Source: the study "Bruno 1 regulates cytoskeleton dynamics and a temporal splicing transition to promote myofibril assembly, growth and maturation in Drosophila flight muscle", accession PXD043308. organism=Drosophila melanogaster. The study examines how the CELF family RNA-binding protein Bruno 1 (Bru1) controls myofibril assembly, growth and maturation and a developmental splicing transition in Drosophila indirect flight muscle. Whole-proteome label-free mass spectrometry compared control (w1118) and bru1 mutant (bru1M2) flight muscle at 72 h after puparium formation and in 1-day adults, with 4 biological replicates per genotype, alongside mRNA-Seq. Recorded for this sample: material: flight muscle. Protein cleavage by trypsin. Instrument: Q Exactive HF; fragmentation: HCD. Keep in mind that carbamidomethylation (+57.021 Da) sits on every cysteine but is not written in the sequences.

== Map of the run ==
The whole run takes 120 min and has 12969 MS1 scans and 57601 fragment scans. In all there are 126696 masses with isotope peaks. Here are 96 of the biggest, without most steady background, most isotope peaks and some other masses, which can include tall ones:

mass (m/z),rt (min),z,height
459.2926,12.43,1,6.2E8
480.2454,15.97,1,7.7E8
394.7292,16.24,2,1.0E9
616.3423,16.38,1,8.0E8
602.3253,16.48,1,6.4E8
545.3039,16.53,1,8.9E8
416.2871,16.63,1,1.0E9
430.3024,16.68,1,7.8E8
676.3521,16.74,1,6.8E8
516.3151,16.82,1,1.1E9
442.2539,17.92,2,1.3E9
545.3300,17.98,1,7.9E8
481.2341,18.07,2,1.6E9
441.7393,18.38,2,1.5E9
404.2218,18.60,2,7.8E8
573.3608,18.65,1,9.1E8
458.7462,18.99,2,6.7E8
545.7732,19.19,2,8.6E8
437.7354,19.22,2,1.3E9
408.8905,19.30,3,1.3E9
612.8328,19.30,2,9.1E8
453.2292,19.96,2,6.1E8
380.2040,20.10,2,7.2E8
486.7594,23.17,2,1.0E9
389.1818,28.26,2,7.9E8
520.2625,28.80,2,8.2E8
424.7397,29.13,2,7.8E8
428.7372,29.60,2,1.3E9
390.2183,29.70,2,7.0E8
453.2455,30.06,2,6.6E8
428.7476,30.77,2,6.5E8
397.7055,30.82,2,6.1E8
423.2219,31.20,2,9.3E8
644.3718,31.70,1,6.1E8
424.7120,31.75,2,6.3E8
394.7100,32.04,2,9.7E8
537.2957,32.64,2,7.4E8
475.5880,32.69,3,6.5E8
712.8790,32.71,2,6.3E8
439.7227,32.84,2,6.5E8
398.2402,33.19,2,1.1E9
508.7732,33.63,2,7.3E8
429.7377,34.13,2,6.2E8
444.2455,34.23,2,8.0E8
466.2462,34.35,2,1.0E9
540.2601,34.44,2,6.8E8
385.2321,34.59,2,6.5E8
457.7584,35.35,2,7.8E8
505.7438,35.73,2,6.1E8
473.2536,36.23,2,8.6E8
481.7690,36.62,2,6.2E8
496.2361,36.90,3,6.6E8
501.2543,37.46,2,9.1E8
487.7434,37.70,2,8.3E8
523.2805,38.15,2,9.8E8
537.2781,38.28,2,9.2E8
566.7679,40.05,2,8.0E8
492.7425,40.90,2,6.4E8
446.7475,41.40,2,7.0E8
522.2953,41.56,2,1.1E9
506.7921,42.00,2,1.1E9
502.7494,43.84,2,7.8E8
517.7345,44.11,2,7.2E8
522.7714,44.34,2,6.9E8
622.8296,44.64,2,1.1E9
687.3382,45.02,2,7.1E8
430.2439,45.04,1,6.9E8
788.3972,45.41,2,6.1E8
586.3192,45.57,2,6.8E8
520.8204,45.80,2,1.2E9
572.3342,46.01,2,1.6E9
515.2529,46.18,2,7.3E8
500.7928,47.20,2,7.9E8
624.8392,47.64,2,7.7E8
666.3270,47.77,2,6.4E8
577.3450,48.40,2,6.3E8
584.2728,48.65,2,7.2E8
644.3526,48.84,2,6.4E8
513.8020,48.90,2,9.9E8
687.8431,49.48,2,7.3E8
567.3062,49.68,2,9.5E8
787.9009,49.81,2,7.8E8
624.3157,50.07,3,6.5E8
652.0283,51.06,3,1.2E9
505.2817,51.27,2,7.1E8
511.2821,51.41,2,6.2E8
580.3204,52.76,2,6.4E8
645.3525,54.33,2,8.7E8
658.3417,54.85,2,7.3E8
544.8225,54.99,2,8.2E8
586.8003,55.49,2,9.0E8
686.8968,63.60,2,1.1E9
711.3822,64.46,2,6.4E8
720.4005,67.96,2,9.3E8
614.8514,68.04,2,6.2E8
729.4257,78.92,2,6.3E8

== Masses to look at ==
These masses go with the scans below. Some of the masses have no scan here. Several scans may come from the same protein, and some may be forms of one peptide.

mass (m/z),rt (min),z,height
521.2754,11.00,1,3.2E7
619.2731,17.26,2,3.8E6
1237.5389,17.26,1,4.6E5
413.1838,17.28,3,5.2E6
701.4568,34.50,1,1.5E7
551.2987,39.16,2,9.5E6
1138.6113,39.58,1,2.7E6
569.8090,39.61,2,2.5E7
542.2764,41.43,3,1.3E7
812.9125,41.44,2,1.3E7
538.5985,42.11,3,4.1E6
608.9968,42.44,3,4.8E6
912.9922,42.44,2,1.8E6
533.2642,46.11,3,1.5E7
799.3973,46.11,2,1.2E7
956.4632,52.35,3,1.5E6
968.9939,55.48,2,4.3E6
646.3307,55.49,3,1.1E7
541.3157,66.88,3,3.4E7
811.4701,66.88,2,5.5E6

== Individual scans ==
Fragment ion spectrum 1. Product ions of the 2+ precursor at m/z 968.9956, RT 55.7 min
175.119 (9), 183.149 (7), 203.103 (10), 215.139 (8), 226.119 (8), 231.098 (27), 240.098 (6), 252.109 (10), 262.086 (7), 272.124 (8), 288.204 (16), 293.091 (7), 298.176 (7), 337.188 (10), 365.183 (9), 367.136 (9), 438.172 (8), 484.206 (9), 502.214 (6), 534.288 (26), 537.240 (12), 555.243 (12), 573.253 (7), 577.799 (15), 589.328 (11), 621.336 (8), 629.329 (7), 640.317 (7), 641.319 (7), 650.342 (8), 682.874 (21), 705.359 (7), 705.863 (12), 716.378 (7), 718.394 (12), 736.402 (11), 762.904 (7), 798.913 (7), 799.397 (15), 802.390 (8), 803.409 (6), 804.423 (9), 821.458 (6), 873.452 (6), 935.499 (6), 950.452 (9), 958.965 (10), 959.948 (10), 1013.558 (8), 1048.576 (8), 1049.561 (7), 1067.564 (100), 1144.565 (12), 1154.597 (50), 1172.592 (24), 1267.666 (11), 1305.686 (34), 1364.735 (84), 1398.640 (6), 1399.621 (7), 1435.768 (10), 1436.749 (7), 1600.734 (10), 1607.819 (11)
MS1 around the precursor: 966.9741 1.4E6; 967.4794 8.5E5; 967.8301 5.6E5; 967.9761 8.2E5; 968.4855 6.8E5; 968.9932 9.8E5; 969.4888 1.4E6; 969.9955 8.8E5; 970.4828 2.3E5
Fragment assignments: y1 = 175.119; y2 = 288.204; y5 = 589.328; y6 = 736.402; y7 = 873.452; y9 = 1067.564; y9++ = 534.288; y10 = 1154.597; y10++ = 577.799; y11 = 1267.666; y12 = 1364.735; y12++ = 682.874; y13 = 1435.768; y13++ = 718.394; y15 = 1607.819; y15++ = 804.423; b2 = 231.098; b5 = 502.214; b6 = 573.253; y9-H2O = 1049.561; b5-H2O = 484.206; b6-H2O = 555.243; a2 = 203.103; internal VGD = 272.124; internal PIS = 298.176
Rank 1: TEVGDAPISPPHFTAELR
Estimated probability: 0.99
Protein: Titin (sls, Q9I7U4)

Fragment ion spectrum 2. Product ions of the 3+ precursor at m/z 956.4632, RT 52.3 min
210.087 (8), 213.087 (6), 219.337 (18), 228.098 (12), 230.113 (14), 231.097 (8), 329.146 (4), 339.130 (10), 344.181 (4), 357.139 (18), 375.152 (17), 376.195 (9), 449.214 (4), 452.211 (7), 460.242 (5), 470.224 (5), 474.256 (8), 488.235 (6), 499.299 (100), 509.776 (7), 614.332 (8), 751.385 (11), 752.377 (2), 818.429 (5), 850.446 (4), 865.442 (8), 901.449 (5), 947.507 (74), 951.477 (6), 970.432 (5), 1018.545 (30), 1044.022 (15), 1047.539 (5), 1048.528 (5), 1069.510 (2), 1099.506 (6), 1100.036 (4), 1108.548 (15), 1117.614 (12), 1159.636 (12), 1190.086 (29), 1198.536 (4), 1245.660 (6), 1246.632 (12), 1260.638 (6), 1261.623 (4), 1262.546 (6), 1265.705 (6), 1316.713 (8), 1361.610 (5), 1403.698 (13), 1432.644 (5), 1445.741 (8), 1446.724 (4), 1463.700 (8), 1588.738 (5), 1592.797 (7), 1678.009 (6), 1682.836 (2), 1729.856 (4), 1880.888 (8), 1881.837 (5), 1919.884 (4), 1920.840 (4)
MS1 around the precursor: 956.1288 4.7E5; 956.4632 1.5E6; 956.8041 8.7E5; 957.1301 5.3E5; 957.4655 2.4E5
Fragment assignments: y4 = 499.299; y5 = 614.332; y6 = 751.385; y6++ = 376.195; y7 = 850.446; y8 = 947.507; y8++ = 474.256; y9 = 1018.545; y9++ = 509.776; y10 = 1117.614; y11 = 1245.660; y12 = 1316.713; y13 = 1445.741; y14 = 1592.797; y15 = 1729.856; y15++ = 865.442; y17++ = 951.477; y19++ = 1044.022; y20++ = 1108.548; y21++ = 1190.086; y22++ = 1246.632; b4 = 375.152; b5 = 488.235; b18 = 1919.884; y20-NH3++ = 1100.036; b3-H2O = 228.098; b4-H2O = 357.139; b5-H2O = 470.224; a5 = 460.242; internal DP = 213.087; internal QT = 230.113; internal TE = 231.097; internal EAQ = 329.146; internal TEI = 344.181; internal PVHD = 449.214
Rank 1: GSTEIYEGQTAHFEAQVAPVHDPNLR picked at isotope +1
Estimated probability: 0.99
Protein: Titin (sls, Q9I7U4)

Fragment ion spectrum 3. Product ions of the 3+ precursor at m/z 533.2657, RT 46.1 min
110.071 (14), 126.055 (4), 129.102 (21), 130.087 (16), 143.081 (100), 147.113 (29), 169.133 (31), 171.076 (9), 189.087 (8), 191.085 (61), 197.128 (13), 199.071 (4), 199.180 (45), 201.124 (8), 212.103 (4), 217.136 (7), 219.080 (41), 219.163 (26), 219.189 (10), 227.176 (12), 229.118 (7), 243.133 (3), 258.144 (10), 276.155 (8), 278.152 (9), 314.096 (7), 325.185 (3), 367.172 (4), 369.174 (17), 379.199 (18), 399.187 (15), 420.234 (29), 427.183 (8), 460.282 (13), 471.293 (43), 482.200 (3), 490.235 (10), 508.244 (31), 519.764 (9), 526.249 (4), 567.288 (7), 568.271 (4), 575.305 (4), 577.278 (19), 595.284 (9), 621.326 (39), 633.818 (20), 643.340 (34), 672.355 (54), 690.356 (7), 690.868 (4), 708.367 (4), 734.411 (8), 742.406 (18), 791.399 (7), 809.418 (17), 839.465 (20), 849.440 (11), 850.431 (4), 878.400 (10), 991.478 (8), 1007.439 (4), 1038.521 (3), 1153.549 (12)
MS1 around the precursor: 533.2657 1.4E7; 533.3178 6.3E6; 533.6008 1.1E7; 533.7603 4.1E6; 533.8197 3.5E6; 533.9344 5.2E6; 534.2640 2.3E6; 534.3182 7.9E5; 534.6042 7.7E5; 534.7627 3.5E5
Fragment assignments: y1 = 147.113; y2 = 276.155; y5 = 575.305; y6 = 672.355; y7 = 809.418; y9 = 1038.521; y9++ = 519.764; y10 = 1153.549; y10++ = 577.278; y11++ = 633.818; y12++ = 690.356; b2 = 219.080; y1-H2O = 129.102; y1-NH3 = 130.087; y2-H2O = 258.144; y7-H2O = 791.399; y10-H2O++ = 568.271; a2 = 191.085; internal TQH = 367.172; internal DTQH = 482.200; internal PDALE = 526.249; imm(H) = 110.071
Rank 1: SMILDTQHPDALEK
Estimated probability: 0.99
Protein: Titin (sls, Q9I7U4)

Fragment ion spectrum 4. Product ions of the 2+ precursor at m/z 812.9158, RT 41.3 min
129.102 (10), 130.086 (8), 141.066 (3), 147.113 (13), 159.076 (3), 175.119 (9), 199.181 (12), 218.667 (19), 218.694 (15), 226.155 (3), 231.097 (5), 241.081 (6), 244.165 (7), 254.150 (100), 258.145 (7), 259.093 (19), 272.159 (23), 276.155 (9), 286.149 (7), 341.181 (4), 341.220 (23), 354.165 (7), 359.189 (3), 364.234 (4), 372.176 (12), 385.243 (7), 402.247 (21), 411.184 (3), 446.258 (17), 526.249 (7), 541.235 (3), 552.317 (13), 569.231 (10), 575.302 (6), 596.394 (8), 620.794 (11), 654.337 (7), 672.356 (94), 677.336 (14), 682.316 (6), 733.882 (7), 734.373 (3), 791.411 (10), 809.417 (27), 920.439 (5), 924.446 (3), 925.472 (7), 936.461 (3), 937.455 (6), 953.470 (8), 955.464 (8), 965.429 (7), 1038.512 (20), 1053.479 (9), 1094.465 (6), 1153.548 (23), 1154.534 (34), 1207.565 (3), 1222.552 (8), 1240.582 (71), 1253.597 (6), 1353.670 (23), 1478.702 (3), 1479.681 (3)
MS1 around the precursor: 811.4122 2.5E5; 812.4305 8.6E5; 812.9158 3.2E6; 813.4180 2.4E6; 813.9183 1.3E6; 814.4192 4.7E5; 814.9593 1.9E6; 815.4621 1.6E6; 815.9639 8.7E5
Fragment assignments: y1 = 147.113; y2 = 276.155; y4 = 446.258; y5 = 575.302; y6 = 672.356; y7 = 809.417; y9 = 1038.512; y10 = 1153.548; y11 = 1240.582; y11++ = 620.794; y12 = 1353.670; y12++ = 677.336; y13++ = 733.882; b2 = 159.076; b3 = 272.159; b4 = 385.243; b9 = 953.470; b14 = 1478.702; y1-H2O = 129.102; y1-NH3 = 130.086; y2-H2O = 258.145; y6-H2O = 654.337; y7-H2O = 791.411; y8-NH3 = 920.439; b2-H2O = 141.066; b3-H2O = 254.150; a3 = 244.165; a9 = 925.472; internal PEGLE = 526.249
Rank 1: GTIISDTQHPEGLEK
Estimated probability: 0.99
Protein: Titin (sls, Q9I7U4)
Looks chimeric with: EELVTEDEQPNPPK (2+), giving b2 = 259.093; y3 = 341.220; b3 = 372.176; y5 = 552.317; y8 = 924.446; y9 = 1053.479; y10 = 1154.534; y11 = 1253.597

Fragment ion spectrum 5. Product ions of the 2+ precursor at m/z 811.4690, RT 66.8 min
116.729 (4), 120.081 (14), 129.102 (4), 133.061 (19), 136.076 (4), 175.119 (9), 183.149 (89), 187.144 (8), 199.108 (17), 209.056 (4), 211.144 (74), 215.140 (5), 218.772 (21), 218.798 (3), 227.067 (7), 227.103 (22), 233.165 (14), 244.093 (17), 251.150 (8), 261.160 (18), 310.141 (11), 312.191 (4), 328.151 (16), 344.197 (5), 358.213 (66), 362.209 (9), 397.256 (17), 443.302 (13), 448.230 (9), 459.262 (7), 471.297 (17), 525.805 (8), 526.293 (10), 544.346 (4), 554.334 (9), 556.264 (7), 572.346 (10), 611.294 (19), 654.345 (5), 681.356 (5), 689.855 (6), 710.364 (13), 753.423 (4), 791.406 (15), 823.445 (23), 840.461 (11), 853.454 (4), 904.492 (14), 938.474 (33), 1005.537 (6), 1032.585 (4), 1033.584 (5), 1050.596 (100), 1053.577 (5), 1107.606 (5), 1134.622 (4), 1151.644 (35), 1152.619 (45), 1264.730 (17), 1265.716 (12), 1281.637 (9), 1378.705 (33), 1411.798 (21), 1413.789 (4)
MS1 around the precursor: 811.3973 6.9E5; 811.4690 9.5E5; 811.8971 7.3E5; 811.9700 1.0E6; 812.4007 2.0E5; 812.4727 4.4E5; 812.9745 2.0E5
Fragment assignments: y3 = 397.256; y4 = 526.293; y6 = 753.423; y7 = 840.461; y9 = 1050.596; y9++ = 525.805; y10 = 1151.644; y11 = 1264.730; y12 = 1411.798; b2 = 211.144; b3 = 358.213; b4 = 471.297; b5 = 572.346; y1-H2O = 129.102; y9-H2O = 1032.585; y10-NH3 = 1134.622; b5-H2O = 554.334; a2 = 183.149; a4 = 443.302; a5 = 544.346; internal LT-CO = 187.144; internal TP = 199.108; internal LT = 215.140; internal IF-CO = 233.165; internal HL = 251.150; internal IF = 261.160; internal LTP = 312.191; internal FLT-H2O = 344.197; internal FLT = 362.209; internal FLTP = 459.262; internal PLSNLE = 654.345; imm(F) = 120.081; y9-H2O M+1 = 1033.584
Rank 1: PIFLTPLSNLEHLK
Estimated probability: 0.99
Protein: Titin (sls, Q9I7U4)

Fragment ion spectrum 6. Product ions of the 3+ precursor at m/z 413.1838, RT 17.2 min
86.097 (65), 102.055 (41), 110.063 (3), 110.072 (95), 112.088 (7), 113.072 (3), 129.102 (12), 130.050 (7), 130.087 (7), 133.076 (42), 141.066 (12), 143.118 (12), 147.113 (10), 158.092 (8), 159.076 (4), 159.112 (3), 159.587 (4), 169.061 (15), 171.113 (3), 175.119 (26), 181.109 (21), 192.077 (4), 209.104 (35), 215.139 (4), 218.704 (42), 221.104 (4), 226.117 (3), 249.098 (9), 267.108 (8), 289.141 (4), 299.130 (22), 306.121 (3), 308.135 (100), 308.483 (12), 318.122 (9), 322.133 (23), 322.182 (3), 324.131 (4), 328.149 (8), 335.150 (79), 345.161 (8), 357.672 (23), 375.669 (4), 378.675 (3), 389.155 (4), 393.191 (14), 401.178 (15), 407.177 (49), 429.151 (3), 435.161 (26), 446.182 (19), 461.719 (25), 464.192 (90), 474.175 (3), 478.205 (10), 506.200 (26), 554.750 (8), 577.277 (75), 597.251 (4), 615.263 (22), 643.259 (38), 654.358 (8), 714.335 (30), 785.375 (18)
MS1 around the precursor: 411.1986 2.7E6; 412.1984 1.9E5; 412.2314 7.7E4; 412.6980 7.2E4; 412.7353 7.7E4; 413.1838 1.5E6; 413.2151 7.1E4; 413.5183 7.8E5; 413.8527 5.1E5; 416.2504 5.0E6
Fragment assignments: y1 = 175.119; y2 = 335.150; y3 = 464.192; y4 = 577.277; y4++ = 289.141; y5 = 714.335; y5++ = 357.672; y6 = 785.375; y6++ = 393.191; y7++ = 461.719; y9++ = 554.750; y1-NH3 = 158.092; y2-NH3 = 318.122; y3-H2O = 446.182; b2-H2O = 169.061; b4-H2O = 435.161; b5-H2O = 506.200; b6-H2O = 643.259; b6-H2O++ = 322.133; b7-H2O++ = 378.675; a1 = 102.055; a2 = 159.076; precursor-H2O+++ = 407.177; internal HA-CO = 181.109; internal HA = 209.104; internal EH-H2O = 249.098; internal EH = 267.108; internal GEH-H2O = 306.121; internal GEH = 324.131; imm(L/I) = 86.097; imm(H) = 110.072; imm(R-NH3) = 112.088
Rank 1: EGEHAHLECR
Estimated probability: 0.99
Protein: Titin (sls, Q9I7U4)

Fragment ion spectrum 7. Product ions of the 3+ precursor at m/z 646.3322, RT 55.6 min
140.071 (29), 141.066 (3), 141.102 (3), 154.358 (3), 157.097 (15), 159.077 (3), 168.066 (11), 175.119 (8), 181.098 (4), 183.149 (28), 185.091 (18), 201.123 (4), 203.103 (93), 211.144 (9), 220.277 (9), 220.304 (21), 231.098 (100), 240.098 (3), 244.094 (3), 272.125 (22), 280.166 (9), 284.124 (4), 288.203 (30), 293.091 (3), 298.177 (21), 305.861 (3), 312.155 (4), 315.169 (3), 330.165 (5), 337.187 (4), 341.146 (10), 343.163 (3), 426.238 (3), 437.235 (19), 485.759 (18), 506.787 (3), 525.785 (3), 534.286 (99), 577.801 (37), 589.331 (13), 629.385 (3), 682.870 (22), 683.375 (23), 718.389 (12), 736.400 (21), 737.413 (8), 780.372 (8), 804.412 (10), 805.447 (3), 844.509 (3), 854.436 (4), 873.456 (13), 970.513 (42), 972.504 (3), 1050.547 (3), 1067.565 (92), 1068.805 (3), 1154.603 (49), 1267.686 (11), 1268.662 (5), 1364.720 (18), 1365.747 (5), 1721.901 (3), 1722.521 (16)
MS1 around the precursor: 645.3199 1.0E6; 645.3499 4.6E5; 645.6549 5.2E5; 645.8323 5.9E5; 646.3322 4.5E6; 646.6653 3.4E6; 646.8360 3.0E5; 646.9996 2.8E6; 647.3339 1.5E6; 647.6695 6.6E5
Same neutral mass as scan 1, at another charge and at about the same time. Recurring here: scan 1's y9, y9++, y10, y10++, y11, y12++, y13++ and y15++.
Fragment assignments: y1 = 175.119; y2 = 288.203; y5 = 589.331; y6 = 736.400; y7 = 873.456; y7++ = 437.235; y8 = 970.513; y8++ = 485.759; y9 = 1067.565; y9++ = 534.286; y10 = 1154.603; y10++ = 577.801; y11 = 1267.686; y12++ = 682.870; y13++ = 718.389; y15++ = 804.412; b2 = 231.098; b3 = 330.165; y9-NH3 = 1050.547; b3-H2O = 312.155; a2 = 203.103; internal VG = 157.097; internal PI-CO = 183.149; internal SP = 185.091; internal IS = 201.123; internal PI = 211.144; internal GDA = 244.094; internal VGD = 272.125; internal PIS-H2O = 280.166; internal DAP = 284.124; internal PIS = 298.177; internal GDAP = 341.146; internal VGDA = 343.163; y12++ M+1 = 683.375
Rank 1: TEVGDAPISPPHFTAELR
Estimated probability: 0.99
Protein: Titin (sls, Q9I7U4)

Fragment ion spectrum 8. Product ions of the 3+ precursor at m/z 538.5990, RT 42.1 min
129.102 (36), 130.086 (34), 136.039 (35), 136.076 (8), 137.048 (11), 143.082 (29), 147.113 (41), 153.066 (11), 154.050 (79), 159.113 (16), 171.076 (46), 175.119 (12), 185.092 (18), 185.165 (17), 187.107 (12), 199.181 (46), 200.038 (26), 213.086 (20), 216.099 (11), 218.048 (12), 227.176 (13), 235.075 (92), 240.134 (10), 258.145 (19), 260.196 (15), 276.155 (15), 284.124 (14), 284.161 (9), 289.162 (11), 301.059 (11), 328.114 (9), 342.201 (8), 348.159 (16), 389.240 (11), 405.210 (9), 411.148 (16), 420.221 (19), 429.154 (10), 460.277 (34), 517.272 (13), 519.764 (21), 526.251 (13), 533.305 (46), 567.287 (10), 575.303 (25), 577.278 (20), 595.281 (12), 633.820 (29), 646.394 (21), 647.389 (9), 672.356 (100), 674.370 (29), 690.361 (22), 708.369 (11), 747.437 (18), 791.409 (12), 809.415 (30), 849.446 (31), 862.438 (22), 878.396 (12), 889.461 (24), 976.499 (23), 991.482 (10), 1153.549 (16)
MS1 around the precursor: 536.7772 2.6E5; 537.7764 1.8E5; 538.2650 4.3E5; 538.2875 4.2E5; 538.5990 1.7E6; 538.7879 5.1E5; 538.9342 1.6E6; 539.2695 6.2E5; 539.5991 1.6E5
Compared with scan 3, the neutral mass is about 16.00 Da heavier. Shared peaks include scan 3's y5, y6, y7, y9++, y10, y10++, y11++ and y12++. Moved by the same mass: scan 3's b2 to 235.075.
Fragment assignments: y1 = 147.113; y2 = 276.155; y3 = 389.240; y4 = 460.277; y5 = 575.303; y6 = 672.356; y7 = 809.415; y7++ = 405.210; y9++ = 519.764; y10 = 1153.549; y10++ = 577.278; y11++ = 633.820; y12++ = 690.361; b2 = 235.075; b3 = 348.159; y1-H2O = 129.102; y1-NH3 = 130.086; y2-H2O = 258.145; y7-H2O = 791.409; b2-CH4SO = 171.076; b3-CH4SO = 284.161; internal PDA = 284.124; internal ILD = 342.201; internal PDALE = 526.251
Rank 1: SM[Oxidation]ILDTQHPDALEK
Estimated probability: 0.99
Protein: Titin (sls, Q9I7U4)
Looks chimeric with: DPDTIISASR (2+), giving y1 = 175.119; b2 = 213.086; b3 = 328.114; y4 = 420.221; y5 = 533.305; y7 = 747.437

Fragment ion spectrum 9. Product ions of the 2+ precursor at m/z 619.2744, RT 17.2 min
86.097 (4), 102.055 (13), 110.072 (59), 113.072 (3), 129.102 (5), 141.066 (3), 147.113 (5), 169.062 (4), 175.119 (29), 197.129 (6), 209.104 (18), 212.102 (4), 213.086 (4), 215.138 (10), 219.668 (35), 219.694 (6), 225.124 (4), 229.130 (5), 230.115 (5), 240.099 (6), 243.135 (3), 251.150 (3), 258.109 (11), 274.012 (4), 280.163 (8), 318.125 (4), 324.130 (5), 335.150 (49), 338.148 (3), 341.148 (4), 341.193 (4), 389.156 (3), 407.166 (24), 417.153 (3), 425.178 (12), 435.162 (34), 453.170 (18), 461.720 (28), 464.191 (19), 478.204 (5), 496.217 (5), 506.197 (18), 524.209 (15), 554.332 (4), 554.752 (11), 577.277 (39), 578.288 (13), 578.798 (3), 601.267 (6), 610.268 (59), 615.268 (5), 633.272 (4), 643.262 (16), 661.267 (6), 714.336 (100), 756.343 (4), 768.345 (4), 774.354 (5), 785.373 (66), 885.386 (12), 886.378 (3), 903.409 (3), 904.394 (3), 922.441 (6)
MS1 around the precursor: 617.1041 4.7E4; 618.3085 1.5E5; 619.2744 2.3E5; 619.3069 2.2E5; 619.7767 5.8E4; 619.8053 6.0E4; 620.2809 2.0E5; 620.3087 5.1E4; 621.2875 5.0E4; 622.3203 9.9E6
Same neutral mass as scan 6, in a different charge state and at about the same time. Shared peaks include scan 6's y1, y2, y3, y4, y5, y6, y7++ and y9++.
Fragment assignments: y1 = 175.119; y2 = 335.150; y3 = 464.191; y4 = 577.277; y5 = 714.336; y6 = 785.373; y7 = 922.441; y7++ = 461.720; y9++ = 554.752; b4 = 453.170; b5 = 524.209; b6 = 661.267; b7 = 774.354; y2-NH3 = 318.125; y6-NH3 = 768.345; b2-H2O = 169.062; b4-H2O = 435.162; b5-H2O = 506.197; b6-H2O = 643.262; b7-H2O = 756.343; b8-H2O = 885.386; a1 = 102.055; a4 = 425.178; a5 = 496.217; a6 = 633.272; precursor-H2O++ = 610.268; internal HA = 209.104; internal LE-CO = 215.138; internal LE-H2O = 225.124; internal LE = 243.135; internal HL = 251.150; internal GEH = 324.130; internal EHA = 338.148; imm(L/I) = 86.097; imm(H) = 110.072
Rank 1: EGEHAHLECR
Estimated probability: 0.99
Protein: Titin (sls, Q9I7U4)

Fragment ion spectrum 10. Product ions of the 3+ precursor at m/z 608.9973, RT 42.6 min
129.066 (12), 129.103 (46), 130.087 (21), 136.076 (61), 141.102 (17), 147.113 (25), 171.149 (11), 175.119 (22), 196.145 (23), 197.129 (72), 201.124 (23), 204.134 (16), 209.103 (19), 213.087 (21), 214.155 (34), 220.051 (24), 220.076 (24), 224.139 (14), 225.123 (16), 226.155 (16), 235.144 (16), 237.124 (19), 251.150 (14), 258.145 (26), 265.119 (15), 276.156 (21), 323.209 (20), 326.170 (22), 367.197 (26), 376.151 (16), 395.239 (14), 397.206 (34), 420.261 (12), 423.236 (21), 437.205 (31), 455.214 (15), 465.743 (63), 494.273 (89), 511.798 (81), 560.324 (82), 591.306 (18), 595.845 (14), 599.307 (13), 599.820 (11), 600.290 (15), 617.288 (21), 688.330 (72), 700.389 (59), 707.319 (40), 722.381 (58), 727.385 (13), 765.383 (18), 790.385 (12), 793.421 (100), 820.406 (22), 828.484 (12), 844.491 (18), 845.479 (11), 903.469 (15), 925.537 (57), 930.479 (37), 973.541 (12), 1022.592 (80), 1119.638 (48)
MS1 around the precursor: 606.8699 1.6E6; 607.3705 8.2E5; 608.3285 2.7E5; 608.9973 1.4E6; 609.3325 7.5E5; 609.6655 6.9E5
Fragment assignments: y1 = 147.113; y2 = 276.156; y6 = 700.389; y7 = 828.484; y8 = 925.537; y9 = 1022.592; y9++ = 511.798; y10 = 1119.638; y10++ = 560.324; y11++ = 595.845; y1-H2O = 129.103; y1-NH3 = 130.087; y2-H2O = 258.145; b2-H2O = 224.139; b2-NH3 = 225.123; b4-NH3 = 455.214; b5-H2O = 617.288; b6-H2O = 688.330; a2 = 214.155; internal PPK = 323.209; internal PPPK = 420.261; imm(Y) = 136.076
Rank 1: QLETYAPPPKPVVEEK
Estimated probability: 0.99
Protein: Titin (sls, Q9I7U4)

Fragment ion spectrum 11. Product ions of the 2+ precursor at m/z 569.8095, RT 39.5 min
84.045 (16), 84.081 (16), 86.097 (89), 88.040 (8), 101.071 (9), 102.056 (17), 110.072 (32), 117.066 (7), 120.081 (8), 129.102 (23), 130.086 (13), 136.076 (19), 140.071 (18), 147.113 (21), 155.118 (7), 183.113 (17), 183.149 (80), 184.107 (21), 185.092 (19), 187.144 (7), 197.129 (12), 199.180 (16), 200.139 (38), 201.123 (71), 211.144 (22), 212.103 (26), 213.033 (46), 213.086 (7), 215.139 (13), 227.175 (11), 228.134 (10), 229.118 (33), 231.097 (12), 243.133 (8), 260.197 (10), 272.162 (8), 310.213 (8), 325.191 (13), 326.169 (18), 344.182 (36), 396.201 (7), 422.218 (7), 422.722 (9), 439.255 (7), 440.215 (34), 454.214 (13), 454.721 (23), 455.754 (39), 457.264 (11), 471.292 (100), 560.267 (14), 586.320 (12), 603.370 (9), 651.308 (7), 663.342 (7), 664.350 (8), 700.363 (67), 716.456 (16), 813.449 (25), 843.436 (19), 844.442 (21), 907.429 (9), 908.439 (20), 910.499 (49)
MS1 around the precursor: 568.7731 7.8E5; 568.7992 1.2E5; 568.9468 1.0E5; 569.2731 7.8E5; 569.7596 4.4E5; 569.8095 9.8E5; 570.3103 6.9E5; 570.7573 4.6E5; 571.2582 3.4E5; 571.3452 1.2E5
Fragment assignments: y1 = 147.113; y2 = 260.197; y4 = 471.292; y5 = 586.320; y6 = 700.363; y7 = 813.449; y8 = 910.499; y8++ = 455.754; b2 = 229.118; b3 = 326.169; b4 = 439.255; y1-H2O = 129.102; y1-NH3 = 130.086; a2 = 201.123; internal PI-CO = 183.149; internal PN-CO = 184.107; internal DP-CO = 185.092; internal IN-CO = 200.139; internal PI = 211.144; internal PN = 212.103; internal DP = 213.086; internal IN = 228.134; internal PIND = 440.215; internal PINDPN = 651.308; imm(E-H2O) = 84.045; imm(K-NH3) = 84.081; imm(L/I) = 86.097; imm(D) = 88.040; imm(E) = 102.056
Rank 1: VEPINDPNLK
Estimated probability: 0.99
Protein: Titin (sls, Q9I7U4)

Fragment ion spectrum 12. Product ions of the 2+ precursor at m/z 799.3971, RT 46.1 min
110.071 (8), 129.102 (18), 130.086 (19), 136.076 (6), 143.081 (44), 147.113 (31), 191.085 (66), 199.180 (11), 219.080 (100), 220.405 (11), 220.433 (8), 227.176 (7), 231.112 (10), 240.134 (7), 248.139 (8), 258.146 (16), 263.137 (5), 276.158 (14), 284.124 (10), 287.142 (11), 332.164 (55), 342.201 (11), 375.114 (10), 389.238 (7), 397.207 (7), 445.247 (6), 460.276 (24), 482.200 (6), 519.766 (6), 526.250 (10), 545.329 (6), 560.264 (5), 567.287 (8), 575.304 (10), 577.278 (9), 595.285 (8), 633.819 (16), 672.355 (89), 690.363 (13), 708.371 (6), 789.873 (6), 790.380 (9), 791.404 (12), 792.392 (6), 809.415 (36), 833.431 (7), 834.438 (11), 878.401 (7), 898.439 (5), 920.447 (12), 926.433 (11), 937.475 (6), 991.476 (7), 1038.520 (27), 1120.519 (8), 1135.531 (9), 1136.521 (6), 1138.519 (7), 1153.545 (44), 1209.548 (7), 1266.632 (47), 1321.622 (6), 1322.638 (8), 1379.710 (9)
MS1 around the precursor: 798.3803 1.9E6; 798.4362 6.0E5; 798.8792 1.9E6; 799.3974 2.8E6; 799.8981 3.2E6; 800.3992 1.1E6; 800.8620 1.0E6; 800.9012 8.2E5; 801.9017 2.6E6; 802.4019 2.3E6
Same neutral mass as scan 3, at another charge and at about the same time. Recurring here: that scan's y6, y7, y9, y9++, y10, y10++, y11++ and y12++.
Fragment assignments: y1 = 147.113; y2 = 276.158; y3 = 389.238; y4 = 460.276; y5 = 575.304; y6 = 672.355; y7 = 809.415; y8 = 937.475; y9 = 1038.520; y9++ = 519.766; y10 = 1153.545; y10++ = 577.278; y11 = 1266.632; y11++ = 633.819; y12 = 1379.710; y12++ = 690.363; b2 = 219.080; b3 = 332.164; b4 = 445.247; b8 = 926.433; b10 = 1138.519; b11 = 1209.548; b12 = 1322.638; y1-H2O = 129.102; y1-NH3 = 130.086; y2-H2O = 258.146; y7-H2O = 791.404; y7-NH3 = 792.392; y8-NH3 = 920.447; y10-H2O = 1135.531; y10-NH3 = 1136.521; b10-H2O = 1120.519; a2 = 191.085; a8 = 898.439; internal IL-CO = 199.180; internal IL = 227.176; internal PDA = 284.124; internal ILD = 342.201; internal PDAL = 397.207; internal DTQH = 482.200; internal PDALE = 526.250; imm(H) = 110.071
Rank 1: SMILDTQHPDALEK
Estimated probability: 0.99
Protein: Titin (sls, Q9I7U4)

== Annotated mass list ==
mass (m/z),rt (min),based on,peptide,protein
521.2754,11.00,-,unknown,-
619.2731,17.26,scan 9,EGEHAHLECR,sls
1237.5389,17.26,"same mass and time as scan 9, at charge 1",EGEHAHLECR,sls
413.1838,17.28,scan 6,EGEHAHLECR,sls
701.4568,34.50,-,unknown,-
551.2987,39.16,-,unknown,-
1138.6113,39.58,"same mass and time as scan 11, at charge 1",VEPINDPNLK,sls
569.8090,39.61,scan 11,VEPINDPNLK,sls
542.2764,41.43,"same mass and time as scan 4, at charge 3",GTIISDTQHPEGLEK,sls
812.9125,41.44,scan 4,GTIISDTQHPEGLEK,sls
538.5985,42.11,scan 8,SM[Oxidation]ILDTQHPDALEK,sls
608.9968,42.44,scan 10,QLETYAPPPKPVVEEK,sls
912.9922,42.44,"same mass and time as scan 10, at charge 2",QLETYAPPPKPVVEEK,sls
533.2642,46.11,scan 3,SMILDTQHPDALEK,sls
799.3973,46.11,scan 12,SMILDTQHPDALEK,sls
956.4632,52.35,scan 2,GSTEIYEGQTAHFEAQVAPVHDPNLR picked at isotope +1,sls
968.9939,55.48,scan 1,TEVGDAPISPPHFTAELR,sls
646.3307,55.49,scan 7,TEVGDAPISPPHFTAELR,sls
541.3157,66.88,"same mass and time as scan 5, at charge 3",PIFLTPLSNLEHLK,sls
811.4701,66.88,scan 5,PIFLTPLSNLEHLK,sls

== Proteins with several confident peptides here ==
- Scans 1, 2, 3, 4, 5, 6, 7, 8, 9, 10, 11 and 12: 8 peptides of Titin (sls, Q9I7U4). These scans cover residues 2070-2085, 2089-2122, 2186-2199, 2212-2255 and 2318-2332 of its 18141 residues.